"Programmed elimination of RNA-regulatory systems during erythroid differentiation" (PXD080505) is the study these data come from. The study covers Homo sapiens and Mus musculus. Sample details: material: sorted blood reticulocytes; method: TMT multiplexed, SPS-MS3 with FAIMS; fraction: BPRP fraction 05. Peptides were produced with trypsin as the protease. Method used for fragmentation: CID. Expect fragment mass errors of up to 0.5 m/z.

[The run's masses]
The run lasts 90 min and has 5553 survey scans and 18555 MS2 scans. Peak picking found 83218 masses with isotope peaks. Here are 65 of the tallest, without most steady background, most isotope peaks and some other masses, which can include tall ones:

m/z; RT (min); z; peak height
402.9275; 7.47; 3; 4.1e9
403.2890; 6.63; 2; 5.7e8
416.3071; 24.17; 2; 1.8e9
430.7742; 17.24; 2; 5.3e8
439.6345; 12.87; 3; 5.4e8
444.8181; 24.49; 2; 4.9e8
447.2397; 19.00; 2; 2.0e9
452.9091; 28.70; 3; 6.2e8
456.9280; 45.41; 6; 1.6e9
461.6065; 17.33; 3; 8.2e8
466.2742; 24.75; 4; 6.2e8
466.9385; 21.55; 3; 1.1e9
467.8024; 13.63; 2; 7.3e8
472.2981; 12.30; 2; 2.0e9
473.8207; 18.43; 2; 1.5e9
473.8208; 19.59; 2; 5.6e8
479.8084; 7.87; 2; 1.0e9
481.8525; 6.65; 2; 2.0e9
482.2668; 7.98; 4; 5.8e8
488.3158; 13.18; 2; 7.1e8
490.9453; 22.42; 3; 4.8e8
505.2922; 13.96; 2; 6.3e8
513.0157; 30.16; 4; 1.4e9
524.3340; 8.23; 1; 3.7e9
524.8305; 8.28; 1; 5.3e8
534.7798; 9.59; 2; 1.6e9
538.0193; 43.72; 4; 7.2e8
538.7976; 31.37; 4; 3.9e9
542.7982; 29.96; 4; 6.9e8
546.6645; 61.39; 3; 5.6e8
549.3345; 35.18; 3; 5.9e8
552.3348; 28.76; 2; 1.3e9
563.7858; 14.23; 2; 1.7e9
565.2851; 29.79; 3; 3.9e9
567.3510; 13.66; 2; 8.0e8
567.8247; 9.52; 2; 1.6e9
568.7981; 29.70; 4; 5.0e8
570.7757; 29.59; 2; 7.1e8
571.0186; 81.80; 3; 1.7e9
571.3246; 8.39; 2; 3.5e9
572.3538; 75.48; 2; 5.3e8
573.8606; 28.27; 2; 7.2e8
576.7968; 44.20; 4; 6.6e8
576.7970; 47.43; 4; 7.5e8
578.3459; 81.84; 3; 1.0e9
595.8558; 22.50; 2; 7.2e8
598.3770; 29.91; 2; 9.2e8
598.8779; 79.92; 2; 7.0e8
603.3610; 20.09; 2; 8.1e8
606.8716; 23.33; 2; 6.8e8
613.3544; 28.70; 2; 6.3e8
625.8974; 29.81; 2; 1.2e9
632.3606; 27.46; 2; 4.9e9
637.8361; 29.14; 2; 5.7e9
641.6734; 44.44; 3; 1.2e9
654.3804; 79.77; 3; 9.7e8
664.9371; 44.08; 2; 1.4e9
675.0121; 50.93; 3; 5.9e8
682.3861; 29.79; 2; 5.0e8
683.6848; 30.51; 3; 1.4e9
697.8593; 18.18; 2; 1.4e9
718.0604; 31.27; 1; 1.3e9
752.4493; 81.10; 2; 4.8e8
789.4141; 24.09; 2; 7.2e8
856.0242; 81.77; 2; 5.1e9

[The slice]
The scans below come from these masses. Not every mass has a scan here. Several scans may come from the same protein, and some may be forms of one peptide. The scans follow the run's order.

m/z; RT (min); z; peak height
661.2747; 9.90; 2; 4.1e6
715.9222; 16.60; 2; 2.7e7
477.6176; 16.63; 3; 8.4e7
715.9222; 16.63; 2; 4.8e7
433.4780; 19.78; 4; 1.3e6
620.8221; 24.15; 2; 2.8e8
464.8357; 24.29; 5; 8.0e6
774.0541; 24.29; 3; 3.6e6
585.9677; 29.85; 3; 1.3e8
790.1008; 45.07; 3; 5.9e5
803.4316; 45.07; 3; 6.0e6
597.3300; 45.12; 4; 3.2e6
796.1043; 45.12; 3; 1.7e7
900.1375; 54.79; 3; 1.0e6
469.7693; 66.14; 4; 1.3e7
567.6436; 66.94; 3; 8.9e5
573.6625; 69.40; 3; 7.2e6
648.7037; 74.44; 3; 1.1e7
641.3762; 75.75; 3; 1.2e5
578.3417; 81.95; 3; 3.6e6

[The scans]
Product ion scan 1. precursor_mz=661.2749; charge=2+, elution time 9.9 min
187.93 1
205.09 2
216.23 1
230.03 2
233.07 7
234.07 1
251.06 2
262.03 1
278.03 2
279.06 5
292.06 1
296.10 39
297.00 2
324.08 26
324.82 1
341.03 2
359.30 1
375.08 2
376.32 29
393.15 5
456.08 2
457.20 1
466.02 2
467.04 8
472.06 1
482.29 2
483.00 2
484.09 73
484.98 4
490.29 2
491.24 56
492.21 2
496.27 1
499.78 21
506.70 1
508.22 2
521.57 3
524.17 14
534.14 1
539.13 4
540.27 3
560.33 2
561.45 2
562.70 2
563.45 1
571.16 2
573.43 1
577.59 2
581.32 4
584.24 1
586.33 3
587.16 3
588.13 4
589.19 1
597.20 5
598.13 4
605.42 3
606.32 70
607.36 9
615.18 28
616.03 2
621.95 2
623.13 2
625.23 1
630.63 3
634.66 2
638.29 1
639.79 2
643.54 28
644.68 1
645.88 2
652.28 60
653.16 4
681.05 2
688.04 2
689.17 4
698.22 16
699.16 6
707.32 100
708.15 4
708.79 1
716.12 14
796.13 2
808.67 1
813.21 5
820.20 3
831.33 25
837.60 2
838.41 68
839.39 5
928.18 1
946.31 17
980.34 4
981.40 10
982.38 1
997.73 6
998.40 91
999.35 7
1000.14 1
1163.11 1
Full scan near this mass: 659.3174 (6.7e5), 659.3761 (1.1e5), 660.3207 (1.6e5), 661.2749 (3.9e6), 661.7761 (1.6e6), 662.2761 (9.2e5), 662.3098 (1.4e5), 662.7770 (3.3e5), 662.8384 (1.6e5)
Peak labels: 376.32 (y1); 491.24 (y2); 606.32 (y3); 707.32 (y4); 838.41 (y5); 998.40 (y6); 499.78 (y6(2+)); 581.32 (y7(2+)); 324.08 (b2); 484.09 (b3); 615.18 (b4); 716.12 (b5); 831.33 (b6); 946.31 (b7); 980.34 (y6-H2O); 981.40 (y6-NH3); 597.20 (b4-H2O); 698.22 (b5-H2O); 813.21 (b6-H2O); 296.10 (a2); 456.08 (a3); 587.16 (a4); 652.28 (prec-H2O(2+)); 484.98 (b3 M+1); 492.21 (y2 M+1); 607.36 (y3 M+1); 616.03 (b4 M+1); 699.16 (b5-H2O M+1); 708.15 (y4 M+1); 839.39 (y5 M+1); 982.38 (y6-NH3 M+1); 999.35 (y6 M+1)
Possible peptides:
1. C[+57.0215]YC[+57.0215]MTDDK[+229.1629]: high, 99%

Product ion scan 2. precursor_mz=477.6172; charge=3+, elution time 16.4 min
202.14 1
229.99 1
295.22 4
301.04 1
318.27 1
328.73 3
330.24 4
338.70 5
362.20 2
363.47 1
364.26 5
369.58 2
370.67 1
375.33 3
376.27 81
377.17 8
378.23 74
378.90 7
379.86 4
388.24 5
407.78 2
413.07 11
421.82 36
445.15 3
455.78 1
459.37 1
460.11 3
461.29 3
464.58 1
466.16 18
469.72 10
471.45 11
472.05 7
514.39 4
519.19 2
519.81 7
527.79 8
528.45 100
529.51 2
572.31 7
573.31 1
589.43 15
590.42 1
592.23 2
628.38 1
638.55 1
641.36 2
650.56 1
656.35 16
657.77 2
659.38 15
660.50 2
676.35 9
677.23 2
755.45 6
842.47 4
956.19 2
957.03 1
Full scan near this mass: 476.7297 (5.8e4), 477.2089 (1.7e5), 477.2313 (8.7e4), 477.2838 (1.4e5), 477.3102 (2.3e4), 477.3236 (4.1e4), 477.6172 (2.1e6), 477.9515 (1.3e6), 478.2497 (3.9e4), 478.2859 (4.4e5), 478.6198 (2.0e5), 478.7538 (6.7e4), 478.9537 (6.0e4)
Peak labels: 376.27 (y1); 589.43 (y3); 295.22 (y3(2+)); 676.35 (y4); 338.70 (y4(2+)); 388.24 (y5(2+)); 656.35 (b5); 328.73 (b5(2+)); 755.45 (b6); 378.23 (b6(2+)); 842.47 (b7); 421.82 (b7(2+)); 528.45 (b9(2+)); 659.38 (y4-NH3); 469.72 (b8-H2O(2+)); 330.24 (a2); 377.17 (y1 M+1); 590.42 (y3 M+1); 660.50 (y4-NH3 M+1); 677.23 (y4 M+1)
Possible peptides:
1. [+229.1629]-GASPNVSNVK[+229.1629]: high, 99%

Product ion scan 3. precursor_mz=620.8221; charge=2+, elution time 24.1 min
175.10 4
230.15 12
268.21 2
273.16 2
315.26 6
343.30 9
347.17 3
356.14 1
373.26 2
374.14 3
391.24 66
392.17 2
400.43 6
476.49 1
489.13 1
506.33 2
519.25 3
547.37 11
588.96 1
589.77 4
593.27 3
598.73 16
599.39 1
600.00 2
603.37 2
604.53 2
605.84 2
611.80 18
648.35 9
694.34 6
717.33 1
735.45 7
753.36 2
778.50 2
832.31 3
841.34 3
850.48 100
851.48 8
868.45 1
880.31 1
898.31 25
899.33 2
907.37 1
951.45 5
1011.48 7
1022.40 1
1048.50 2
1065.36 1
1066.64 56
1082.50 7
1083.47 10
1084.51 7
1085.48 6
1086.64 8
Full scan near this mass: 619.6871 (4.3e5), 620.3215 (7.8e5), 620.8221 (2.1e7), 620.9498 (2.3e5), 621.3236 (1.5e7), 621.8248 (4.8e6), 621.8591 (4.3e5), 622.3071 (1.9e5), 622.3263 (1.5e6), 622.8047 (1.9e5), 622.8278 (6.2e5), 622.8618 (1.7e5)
Peak labels: 175.10 (y1); 391.24 (y3); 593.27 (y5); 694.34 (y6); 841.34 (y7); 898.31 (y8); 343.30 (b1); 400.43 (b2); 547.37 (b3); 648.35 (b4); 735.45 (b5); 850.48 (b6); 951.45 (b7); 1066.64 (b8); 374.14 (y3-NH3); 1048.50 (b8-H2O); 315.26 (a1); 519.25 (a3); 611.80 (prec-H2O(2+)); 392.17 (y3 M+1); 851.48 (b6 M+1); 899.33 (y8 M+1)
Possible peptides:
1. [+229.1629]-LGFTSDTDR: high, 99%

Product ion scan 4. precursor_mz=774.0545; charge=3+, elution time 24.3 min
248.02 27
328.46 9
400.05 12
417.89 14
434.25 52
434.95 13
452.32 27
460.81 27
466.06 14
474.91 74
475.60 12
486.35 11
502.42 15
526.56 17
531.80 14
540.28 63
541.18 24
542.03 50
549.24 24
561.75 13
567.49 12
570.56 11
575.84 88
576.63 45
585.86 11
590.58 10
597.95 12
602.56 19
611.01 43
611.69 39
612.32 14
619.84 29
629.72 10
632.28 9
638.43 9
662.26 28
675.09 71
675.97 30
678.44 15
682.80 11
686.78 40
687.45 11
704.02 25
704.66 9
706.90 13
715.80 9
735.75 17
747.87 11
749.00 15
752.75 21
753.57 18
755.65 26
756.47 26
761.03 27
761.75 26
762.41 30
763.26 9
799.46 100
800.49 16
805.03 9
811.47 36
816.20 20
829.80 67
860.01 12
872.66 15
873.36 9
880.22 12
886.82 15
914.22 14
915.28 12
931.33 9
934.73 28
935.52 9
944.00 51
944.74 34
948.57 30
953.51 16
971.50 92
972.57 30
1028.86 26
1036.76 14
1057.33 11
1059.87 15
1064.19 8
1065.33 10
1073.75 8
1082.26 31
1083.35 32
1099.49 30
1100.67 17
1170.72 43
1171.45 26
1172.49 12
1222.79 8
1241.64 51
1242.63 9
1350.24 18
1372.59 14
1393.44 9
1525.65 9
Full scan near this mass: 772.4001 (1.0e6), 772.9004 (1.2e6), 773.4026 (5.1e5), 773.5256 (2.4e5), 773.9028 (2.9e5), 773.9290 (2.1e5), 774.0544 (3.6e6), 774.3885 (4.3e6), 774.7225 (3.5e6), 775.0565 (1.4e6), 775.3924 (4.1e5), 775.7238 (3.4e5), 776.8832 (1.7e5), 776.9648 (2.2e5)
Peak labels: 434.25 (y3); 549.24 (y4); 662.26 (y5); 799.46 (y6); 971.50 (y8); 1099.49 (y9); 1170.72 (y10); 585.86 (y10(2+)); 1241.64 (y11); 1372.59 (y12); 686.78 (y12(2+)); 755.65 (y13(2+)); 811.47 (b6); 948.57 (b7); 474.91 (b7(2+)); 540.28 (b8(2+)); 575.84 (b9(2+)); 611.69 (b10(2+)); 704.02 (b12(2+)); 761.75 (b13(2+)); 829.80 (b14(2+)); 886.82 (b15(2+)); 944.00 (b16(2+)); 1073.75 (b18(2+)); 953.51 (y8-H2O); 602.56 (b10-H2O(2+)); 486.35 (a3 or y8(2+)); 800.49 (y6 M+1); 972.57 (y8 M+1); 1100.67 (y9 M+1); 1242.63 (y11 M+1)
Possible peptides:
1. [+229.1629]-NGLSPIHMAAQGDHLDC[+57.0215]VR: high, 99%

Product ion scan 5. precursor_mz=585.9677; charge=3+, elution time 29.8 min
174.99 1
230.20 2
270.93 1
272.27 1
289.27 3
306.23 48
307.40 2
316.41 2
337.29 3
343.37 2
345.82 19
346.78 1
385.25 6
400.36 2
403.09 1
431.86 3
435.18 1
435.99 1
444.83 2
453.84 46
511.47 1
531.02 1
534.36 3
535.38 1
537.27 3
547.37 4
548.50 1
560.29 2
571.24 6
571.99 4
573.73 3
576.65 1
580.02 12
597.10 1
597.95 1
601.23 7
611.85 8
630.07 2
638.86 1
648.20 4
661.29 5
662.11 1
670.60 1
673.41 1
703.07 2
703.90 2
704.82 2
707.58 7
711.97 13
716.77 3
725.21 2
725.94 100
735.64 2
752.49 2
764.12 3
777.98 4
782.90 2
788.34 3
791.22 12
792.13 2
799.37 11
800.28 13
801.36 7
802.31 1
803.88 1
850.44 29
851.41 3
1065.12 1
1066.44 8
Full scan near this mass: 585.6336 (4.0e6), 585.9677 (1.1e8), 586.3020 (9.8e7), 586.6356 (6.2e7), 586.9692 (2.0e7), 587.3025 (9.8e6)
Relative to scan 3, this peptide measures about 515.25 Da heavier. The peaks in common include that scan's b1, b2, b3, b6 and b8.
Peak labels: 306.23 (y2); 534.36 (y4); 345.82 (y5(2+)); 453.84 (y7(2+)); 343.37 (b1); 400.36 (b2); 547.37 (b3); 850.44 (b6); 1066.44 (b8); 611.85 (b9(2+)); 661.29 (b10(2+)); 725.94 (b11(2+)); 791.22 (b12(2+)); 788.34 (y6-NH3); 444.83 (y7-H2O(2+)); 580.02 (prec-H2O(3+)); 535.38 (y4 M+1); 548.50 (b3 M+1); 851.41 (b6 M+1)
Possible peptides:
1. [+229.1629]-LGFTSDTDRVEMR: high, 99%

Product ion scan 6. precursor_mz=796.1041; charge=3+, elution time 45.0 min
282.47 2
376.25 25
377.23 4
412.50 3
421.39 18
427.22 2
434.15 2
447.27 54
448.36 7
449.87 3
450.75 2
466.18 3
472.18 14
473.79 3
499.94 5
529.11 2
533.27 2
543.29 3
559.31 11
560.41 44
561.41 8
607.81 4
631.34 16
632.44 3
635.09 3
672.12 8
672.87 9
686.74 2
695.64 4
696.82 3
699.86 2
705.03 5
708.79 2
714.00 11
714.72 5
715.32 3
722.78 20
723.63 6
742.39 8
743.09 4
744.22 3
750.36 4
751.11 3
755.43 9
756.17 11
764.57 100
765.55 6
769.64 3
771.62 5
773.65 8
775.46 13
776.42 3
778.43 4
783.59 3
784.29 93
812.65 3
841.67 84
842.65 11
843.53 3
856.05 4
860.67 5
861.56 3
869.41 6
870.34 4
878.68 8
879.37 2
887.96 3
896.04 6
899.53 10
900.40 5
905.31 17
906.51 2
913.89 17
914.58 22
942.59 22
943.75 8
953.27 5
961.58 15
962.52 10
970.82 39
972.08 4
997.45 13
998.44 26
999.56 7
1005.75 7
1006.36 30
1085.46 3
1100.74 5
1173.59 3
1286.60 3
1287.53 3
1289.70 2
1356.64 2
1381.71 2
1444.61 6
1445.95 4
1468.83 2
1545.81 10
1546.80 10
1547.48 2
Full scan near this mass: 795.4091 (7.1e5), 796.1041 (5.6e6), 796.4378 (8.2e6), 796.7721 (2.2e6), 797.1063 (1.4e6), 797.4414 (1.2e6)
Peak labels: 376.25 (y1); 447.27 (y2); 560.41 (y3); 631.34 (y4); 841.67 (y6); 421.39 (y6(2+)); 942.59 (y7); 1100.74 (y9); 607.81 (y10(2+)); 914.58 (y16(2+)); 472.18 (b3); 559.31 (b4); 899.53 (b7); 998.44 (b8); 1085.46 (b9); 1286.60 (b11); 1444.61 (b13); 722.78 (b13(2+)); 1545.81 (b14); 878.68 (b16(2+)); 913.89 (b17(2+)); 970.82 (b18(2+)); 1006.36 (b19(2+)); 714.00 (b13-H2O(2+)); 764.57 (b14-H2O(2+)); 961.58 (b18-H2O(2+)); 742.39 (a6); 997.45 (b19-H2O(2+) or b19-NH3(2+)); 377.23 (y1 M+1); 448.36 (y2 M+1); 561.41 (y3 M+1); 632.44 (y4 M+1); 842.65 (y6 M+1); 900.40 (b7 M+1); 943.75 (y7 M+1); 999.56 (b8 M+1); 1546.80 (b14 M+1)
Possible peptides:
1. [+229.1629]-NGASPNEVSSNGTTPLAIAK[+229.1629]: high, 99%

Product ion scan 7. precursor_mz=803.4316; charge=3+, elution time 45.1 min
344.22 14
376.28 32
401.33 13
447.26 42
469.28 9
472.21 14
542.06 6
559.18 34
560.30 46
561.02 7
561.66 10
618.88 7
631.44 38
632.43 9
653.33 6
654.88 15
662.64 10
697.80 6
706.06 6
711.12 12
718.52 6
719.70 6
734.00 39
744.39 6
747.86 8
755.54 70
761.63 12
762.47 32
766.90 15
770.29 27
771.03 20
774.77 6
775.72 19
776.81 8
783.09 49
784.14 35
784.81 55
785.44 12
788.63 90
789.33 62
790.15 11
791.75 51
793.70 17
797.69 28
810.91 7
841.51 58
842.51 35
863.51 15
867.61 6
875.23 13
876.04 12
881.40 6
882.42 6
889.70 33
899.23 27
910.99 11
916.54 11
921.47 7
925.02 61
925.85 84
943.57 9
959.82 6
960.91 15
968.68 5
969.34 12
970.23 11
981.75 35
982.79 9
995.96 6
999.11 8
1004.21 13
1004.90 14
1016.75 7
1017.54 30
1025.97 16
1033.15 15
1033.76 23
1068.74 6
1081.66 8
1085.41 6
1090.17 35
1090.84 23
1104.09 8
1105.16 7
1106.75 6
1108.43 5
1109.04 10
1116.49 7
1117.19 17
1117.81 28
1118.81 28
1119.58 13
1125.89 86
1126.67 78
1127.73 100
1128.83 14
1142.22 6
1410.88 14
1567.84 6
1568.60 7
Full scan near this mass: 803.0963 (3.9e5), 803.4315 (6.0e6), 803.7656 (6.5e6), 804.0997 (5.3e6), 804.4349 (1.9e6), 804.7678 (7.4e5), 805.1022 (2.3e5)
Peak labels: no ion series assigned
Possible peptides: not identified

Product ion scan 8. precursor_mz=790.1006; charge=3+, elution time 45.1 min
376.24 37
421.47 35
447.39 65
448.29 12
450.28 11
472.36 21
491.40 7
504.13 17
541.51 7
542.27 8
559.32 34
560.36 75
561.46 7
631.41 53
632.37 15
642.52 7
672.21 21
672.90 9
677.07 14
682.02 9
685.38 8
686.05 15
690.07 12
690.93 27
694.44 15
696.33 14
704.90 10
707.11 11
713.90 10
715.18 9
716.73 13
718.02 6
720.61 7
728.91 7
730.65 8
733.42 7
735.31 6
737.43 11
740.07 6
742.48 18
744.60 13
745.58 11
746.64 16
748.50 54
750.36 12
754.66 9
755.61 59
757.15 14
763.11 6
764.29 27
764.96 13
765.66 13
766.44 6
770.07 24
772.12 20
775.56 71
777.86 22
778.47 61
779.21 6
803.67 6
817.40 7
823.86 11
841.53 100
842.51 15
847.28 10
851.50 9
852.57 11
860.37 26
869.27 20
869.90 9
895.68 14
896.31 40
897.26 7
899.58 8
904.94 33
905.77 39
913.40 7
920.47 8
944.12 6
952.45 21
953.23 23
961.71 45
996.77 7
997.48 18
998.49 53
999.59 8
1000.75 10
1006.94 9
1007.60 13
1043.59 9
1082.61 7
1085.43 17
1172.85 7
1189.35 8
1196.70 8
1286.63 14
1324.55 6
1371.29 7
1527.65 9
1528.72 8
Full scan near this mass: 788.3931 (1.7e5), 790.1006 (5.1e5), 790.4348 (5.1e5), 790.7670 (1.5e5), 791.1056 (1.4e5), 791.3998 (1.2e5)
Against scan 6, the neutral mass is about 18.01 Da lighter. Shared peaks include scan 6's b9, b11, y1, y2, y3, y4, y6 and y6(2+). Shifted by that mass, divided by the ion's charge: scan 6's b13(2+) to 713.90, b14 to 1527.65, b16(2+) to 869.90, b17(2+) to 904.94, b18(2+) to 961.71.
Peak labels: 376.24 (y1); 447.39 (y2); 560.36 (y3); 631.41 (y4); 744.60 (y5); 841.53 (y6); 421.47 (y6(2+)); 1082.61 (y9); 1196.70 (y10); 642.52 (y11(2+)); 686.05 (y12(2+)); 735.31 (y13(2+)); 905.77 (y16(2+)); 559.32 (b4); 899.58 (b7); 998.49 (b8); 1085.43 (b9); 1286.63 (b11); 672.21 (b12(2+)); 713.90 (b13(2+)); 1527.65 (b14); 764.29 (b14(2+)); 869.90 (b16(2+)); 904.94 (b17(2+)); 961.71 (b18(2+)); 997.48 (b19(2+)); 1007.60 (y8-H2O); 704.90 (b13-H2O(2+)); 755.61 (b14-H2O(2+)); 860.37 (b16-H2O(2+)); 952.45 (b18-H2O(2+)); 448.29 (y2 M+1); 561.46 (y3 M+1); 632.37 (y4 M+1); 842.51 (y6 M+1); 999.59 (b8 M+1); 1528.72 (b14 M+1)
Possible peptides:
1. [+229.1629]-NGASPNEVSSNGT[-18.0106]TPLAIAK[+229.1629]: medium, 70%
2. [+229.1629]-NGASPNEVSSNGTT[-18.0106]PLAIAK[+229.1629]: very low, 15%

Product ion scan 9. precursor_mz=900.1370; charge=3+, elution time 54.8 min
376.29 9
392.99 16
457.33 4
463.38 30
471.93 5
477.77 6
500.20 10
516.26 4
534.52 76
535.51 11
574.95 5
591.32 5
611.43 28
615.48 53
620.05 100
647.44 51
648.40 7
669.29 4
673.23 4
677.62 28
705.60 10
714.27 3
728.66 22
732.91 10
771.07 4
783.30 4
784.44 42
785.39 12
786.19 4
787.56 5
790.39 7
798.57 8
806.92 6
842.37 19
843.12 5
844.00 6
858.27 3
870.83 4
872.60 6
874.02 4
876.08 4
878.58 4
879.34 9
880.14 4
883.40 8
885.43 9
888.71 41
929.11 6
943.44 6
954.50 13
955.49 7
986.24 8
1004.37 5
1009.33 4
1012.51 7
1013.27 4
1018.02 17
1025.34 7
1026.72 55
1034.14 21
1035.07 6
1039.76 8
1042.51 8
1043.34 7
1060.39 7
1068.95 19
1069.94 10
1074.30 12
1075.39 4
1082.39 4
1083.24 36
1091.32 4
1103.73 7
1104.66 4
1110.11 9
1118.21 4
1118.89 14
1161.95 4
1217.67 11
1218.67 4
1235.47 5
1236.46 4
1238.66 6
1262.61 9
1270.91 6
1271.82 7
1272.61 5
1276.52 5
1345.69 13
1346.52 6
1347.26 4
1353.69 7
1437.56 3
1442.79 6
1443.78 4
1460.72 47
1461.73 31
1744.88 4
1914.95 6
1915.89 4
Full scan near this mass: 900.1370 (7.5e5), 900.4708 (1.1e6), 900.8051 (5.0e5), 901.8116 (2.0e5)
Peak labels: 376.29 (y1); 463.38 (y2); 534.52 (y3); 647.44 (y4); 784.44 (y5); 392.99 (y5(2+)); 954.50 (y7); 1068.95 (y8); 1238.66 (y10); 1353.69 (y11); 677.62 (y11(2+)); 798.57 (y13(2+)); 878.58 (y14(2+)); 929.11 (y15(2+)); 986.24 (y16(2+)); 1042.51 (y17(2+)); 500.20 (b3); 615.48 (b4); 728.66 (b5); 842.37 (b6); 943.44 (b7); 1103.73 (b8); 1217.67 (b9); 1345.69 (b10); 1460.72 (b11); 1744.88 (b14); 1914.95 (b16); 1026.72 (b17(2+)); 1083.24 (b18(2+)); 1118.89 (b19(2+)); 1074.30 (b18-H2O(2+)); 620.05 (y10(2+) or y15(3+)); 732.91 (y12-H2O(2+) or y12-NH3(2+)); 535.51 (y3 M+1); 648.40 (y4 M+1); 785.39 (y5 M+1); 955.49 (y7 M+1); 1069.94 (y8 M+1); 1104.66 (b8 M+1); 1218.67 (b9 M+1); 1346.52 (b10 M+1); 1461.73 (b11 M+1); 1915.89 (b16 M+1)
Possible peptides:
1. [+229.1629]-NGVDINTC[+57.0215]NQN[+0.9840]GLNGLHLASK[+229.1629]: high, 98%

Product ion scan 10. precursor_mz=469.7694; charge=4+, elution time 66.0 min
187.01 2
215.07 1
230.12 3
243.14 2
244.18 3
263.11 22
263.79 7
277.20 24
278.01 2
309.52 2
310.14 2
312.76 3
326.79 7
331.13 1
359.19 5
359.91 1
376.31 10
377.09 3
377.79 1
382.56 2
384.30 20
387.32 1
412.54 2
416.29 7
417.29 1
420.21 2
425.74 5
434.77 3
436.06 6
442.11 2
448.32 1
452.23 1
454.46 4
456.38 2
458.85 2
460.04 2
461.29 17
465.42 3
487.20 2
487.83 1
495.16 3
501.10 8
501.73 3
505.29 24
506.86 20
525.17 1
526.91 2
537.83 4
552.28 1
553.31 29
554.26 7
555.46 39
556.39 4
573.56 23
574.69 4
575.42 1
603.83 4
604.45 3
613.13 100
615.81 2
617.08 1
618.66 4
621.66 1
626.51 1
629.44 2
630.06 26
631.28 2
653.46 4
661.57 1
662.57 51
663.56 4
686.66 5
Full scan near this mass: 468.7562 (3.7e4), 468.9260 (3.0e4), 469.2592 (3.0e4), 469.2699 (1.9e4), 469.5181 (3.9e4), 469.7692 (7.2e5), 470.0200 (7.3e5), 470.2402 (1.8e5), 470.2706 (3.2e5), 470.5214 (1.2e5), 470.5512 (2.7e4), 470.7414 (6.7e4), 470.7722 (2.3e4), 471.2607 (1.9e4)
Peak labels: no ion series assigned
Possible peptides: not identified

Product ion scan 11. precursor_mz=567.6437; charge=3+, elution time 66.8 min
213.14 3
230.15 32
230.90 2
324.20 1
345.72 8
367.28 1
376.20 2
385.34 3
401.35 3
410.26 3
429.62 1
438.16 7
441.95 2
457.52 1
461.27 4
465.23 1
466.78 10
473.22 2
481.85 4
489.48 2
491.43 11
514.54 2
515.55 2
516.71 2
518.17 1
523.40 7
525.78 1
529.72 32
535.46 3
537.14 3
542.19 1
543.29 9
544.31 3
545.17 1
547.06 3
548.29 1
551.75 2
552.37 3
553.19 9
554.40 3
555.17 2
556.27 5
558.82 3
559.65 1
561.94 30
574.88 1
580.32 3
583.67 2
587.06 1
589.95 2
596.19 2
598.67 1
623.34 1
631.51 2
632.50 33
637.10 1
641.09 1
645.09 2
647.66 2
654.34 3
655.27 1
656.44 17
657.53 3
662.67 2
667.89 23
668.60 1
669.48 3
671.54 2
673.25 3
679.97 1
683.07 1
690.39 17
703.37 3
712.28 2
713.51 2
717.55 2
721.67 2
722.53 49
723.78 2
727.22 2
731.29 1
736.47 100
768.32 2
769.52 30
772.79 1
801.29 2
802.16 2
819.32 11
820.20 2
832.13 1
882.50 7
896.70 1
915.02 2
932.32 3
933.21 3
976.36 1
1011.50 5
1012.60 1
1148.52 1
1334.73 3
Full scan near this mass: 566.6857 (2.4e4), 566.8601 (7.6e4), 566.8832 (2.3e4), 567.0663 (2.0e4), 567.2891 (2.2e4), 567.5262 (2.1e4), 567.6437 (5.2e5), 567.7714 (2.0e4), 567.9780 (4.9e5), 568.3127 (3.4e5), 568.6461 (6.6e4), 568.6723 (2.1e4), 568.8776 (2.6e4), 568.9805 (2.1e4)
Peak labels: 230.15 (y2); 438.16 (y4); 553.19 (y5); 690.39 (y6); 345.72 (y6(2+)); 819.32 (y7); 410.26 (y7(2+)); 932.32 (y8); 466.78 (y8(2+)); 523.40 (y9(2+)); 543.29 (b3); 656.44 (b4); 769.52 (b5); 882.50 (b6); 1011.50 (b7); 632.50 (b9(2+)); 1334.73 (b10); 667.89 (b10(2+)); 736.47 (b11(2+)); 491.43 (b11(3+)); 213.14 (y2-NH3); 673.25 (y6-NH3); 801.29 (y7-H2O); 561.94 (prec-H2O(3+)); 544.31 (b3 M+1); 657.53 (b4 M+1); 820.20 (y7 M+1); 1012.60 (b7 M+1)
Possible peptides:
1. [+229.1629]-LAELLLEHDAHPN: high, 99%

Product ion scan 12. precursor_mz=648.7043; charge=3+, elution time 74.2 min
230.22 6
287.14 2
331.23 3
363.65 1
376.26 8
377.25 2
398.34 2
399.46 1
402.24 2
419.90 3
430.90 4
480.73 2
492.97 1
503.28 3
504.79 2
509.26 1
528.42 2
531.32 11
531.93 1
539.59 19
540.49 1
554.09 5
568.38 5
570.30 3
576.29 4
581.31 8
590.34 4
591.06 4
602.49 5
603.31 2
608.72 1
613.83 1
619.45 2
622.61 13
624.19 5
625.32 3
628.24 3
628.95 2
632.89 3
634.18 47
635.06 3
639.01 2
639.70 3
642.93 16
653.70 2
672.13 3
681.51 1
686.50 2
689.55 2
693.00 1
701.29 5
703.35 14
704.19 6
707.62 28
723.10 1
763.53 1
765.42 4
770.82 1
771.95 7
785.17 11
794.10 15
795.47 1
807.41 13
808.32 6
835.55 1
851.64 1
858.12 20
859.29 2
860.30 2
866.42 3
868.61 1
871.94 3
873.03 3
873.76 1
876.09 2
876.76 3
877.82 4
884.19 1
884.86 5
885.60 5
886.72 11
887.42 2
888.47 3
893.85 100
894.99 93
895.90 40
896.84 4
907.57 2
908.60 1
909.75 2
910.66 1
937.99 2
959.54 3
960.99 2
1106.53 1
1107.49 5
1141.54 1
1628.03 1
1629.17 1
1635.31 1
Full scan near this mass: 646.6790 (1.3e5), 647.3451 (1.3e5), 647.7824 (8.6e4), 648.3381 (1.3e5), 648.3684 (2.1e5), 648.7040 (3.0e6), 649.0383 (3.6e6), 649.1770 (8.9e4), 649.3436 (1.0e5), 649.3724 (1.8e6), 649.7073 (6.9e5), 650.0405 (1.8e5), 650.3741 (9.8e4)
Peak labels: no ion series assigned
Possible peptides: not identified

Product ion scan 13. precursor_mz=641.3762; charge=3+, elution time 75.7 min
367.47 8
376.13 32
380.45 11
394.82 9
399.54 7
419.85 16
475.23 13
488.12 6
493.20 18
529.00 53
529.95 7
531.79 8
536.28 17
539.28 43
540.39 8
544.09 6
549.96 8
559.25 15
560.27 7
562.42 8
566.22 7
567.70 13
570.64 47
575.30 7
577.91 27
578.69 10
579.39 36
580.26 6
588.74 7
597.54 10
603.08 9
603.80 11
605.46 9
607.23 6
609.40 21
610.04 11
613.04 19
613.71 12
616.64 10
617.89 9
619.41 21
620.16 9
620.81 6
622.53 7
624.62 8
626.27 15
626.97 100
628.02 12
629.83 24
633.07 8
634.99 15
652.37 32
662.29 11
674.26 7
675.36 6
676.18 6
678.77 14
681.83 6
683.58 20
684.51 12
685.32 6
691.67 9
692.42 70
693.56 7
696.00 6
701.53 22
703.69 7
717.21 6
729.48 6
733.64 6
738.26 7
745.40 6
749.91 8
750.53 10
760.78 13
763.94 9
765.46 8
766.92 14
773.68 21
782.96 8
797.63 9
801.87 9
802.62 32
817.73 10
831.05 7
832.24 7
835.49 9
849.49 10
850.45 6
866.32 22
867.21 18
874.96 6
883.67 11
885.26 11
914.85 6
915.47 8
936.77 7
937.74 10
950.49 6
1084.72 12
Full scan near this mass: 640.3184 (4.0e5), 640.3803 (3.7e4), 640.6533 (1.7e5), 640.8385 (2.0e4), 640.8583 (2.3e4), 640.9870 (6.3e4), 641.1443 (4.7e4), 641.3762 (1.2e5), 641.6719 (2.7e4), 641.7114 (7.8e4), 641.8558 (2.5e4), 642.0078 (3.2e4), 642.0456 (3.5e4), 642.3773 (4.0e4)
Peak labels: 376.13 (y1); 539.28 (y2); 652.37 (y3); 765.46 (y4); 866.32 (y5); 937.74 (y6); 1084.72 (y7); 701.53 (b5); 419.85 (b6(2+)); 493.20 (b7(2+)); 529.00 (b8(2+)); 579.39 (b9(2+)); 692.42 (b11(2+)); 849.49 (y5-NH3); 626.97 (b10-H2O(2+)); 540.39 (y2 M+1); 850.45 (y5-NH3 M+1)
Possible peptides:
1. [+229.1629]-TAEAVHFATLLYK[+229.1629]: high, 99%

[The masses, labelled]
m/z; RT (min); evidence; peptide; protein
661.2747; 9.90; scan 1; C[+57.0215]YC[+57.0215]MTDDK[+229.1629]; Ank1
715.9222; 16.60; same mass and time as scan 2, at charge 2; [+229.1629]-GASPNVSNVK[+229.1629]; Ank1
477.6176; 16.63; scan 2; [+229.1629]-GASPNVSNVK[+229.1629]; Ank1
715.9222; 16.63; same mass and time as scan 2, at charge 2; [+229.1629]-GASPNVSNVK[+229.1629]; Ank1
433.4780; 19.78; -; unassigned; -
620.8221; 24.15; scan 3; [+229.1629]-LGFTSDTDR; Ank1
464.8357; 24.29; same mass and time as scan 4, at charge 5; [+229.1629]-NGLSPIHMAAQGDHLDC[+57.0215]VR; Ank1
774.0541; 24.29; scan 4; [+229.1629]-NGLSPIHMAAQGDHLDC[+57.0215]VR; Ank1
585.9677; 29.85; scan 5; [+229.1629]-LGFTSDTDRVEMR; Ank1
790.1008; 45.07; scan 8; [+229.1629]-NGASPNEVSSNGT[-18.0106]TPLAIAK[+229.1629] (site uncertain); Ank1
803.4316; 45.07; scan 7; unassigned; -
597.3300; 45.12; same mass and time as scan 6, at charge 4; [+229.1629]-NGASPNEVSSNGTTPLAIAK[+229.1629]; Ank1
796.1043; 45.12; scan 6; [+229.1629]-NGASPNEVSSNGTTPLAIAK[+229.1629]; Ank1
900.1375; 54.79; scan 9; [+229.1629]-NGVDINTC[+57.0215]NQN[+0.9840]GLNGLHLASK[+229.1629]; Ank1
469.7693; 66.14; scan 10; unassigned; -
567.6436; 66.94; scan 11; [+229.1629]-LAELLLEHDAHPN; Ank1
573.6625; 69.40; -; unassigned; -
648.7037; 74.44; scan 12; unassigned; -
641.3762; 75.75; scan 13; [+229.1629]-TAEAVHFATLLYK[+229.1629]; Ank1
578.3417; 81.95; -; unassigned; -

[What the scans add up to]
- Scans 1, 2, 3, 4, 5, 6, 8, 9, 11 and 13: 9 peptides of Ankyrin-1 (Ank1, Q02357). These scans cover residues 30-50, 300-318, 423-432, 547-559, 752-771, 1215-1227, 1254-1261 and 1390-1402 of its 1862 residues.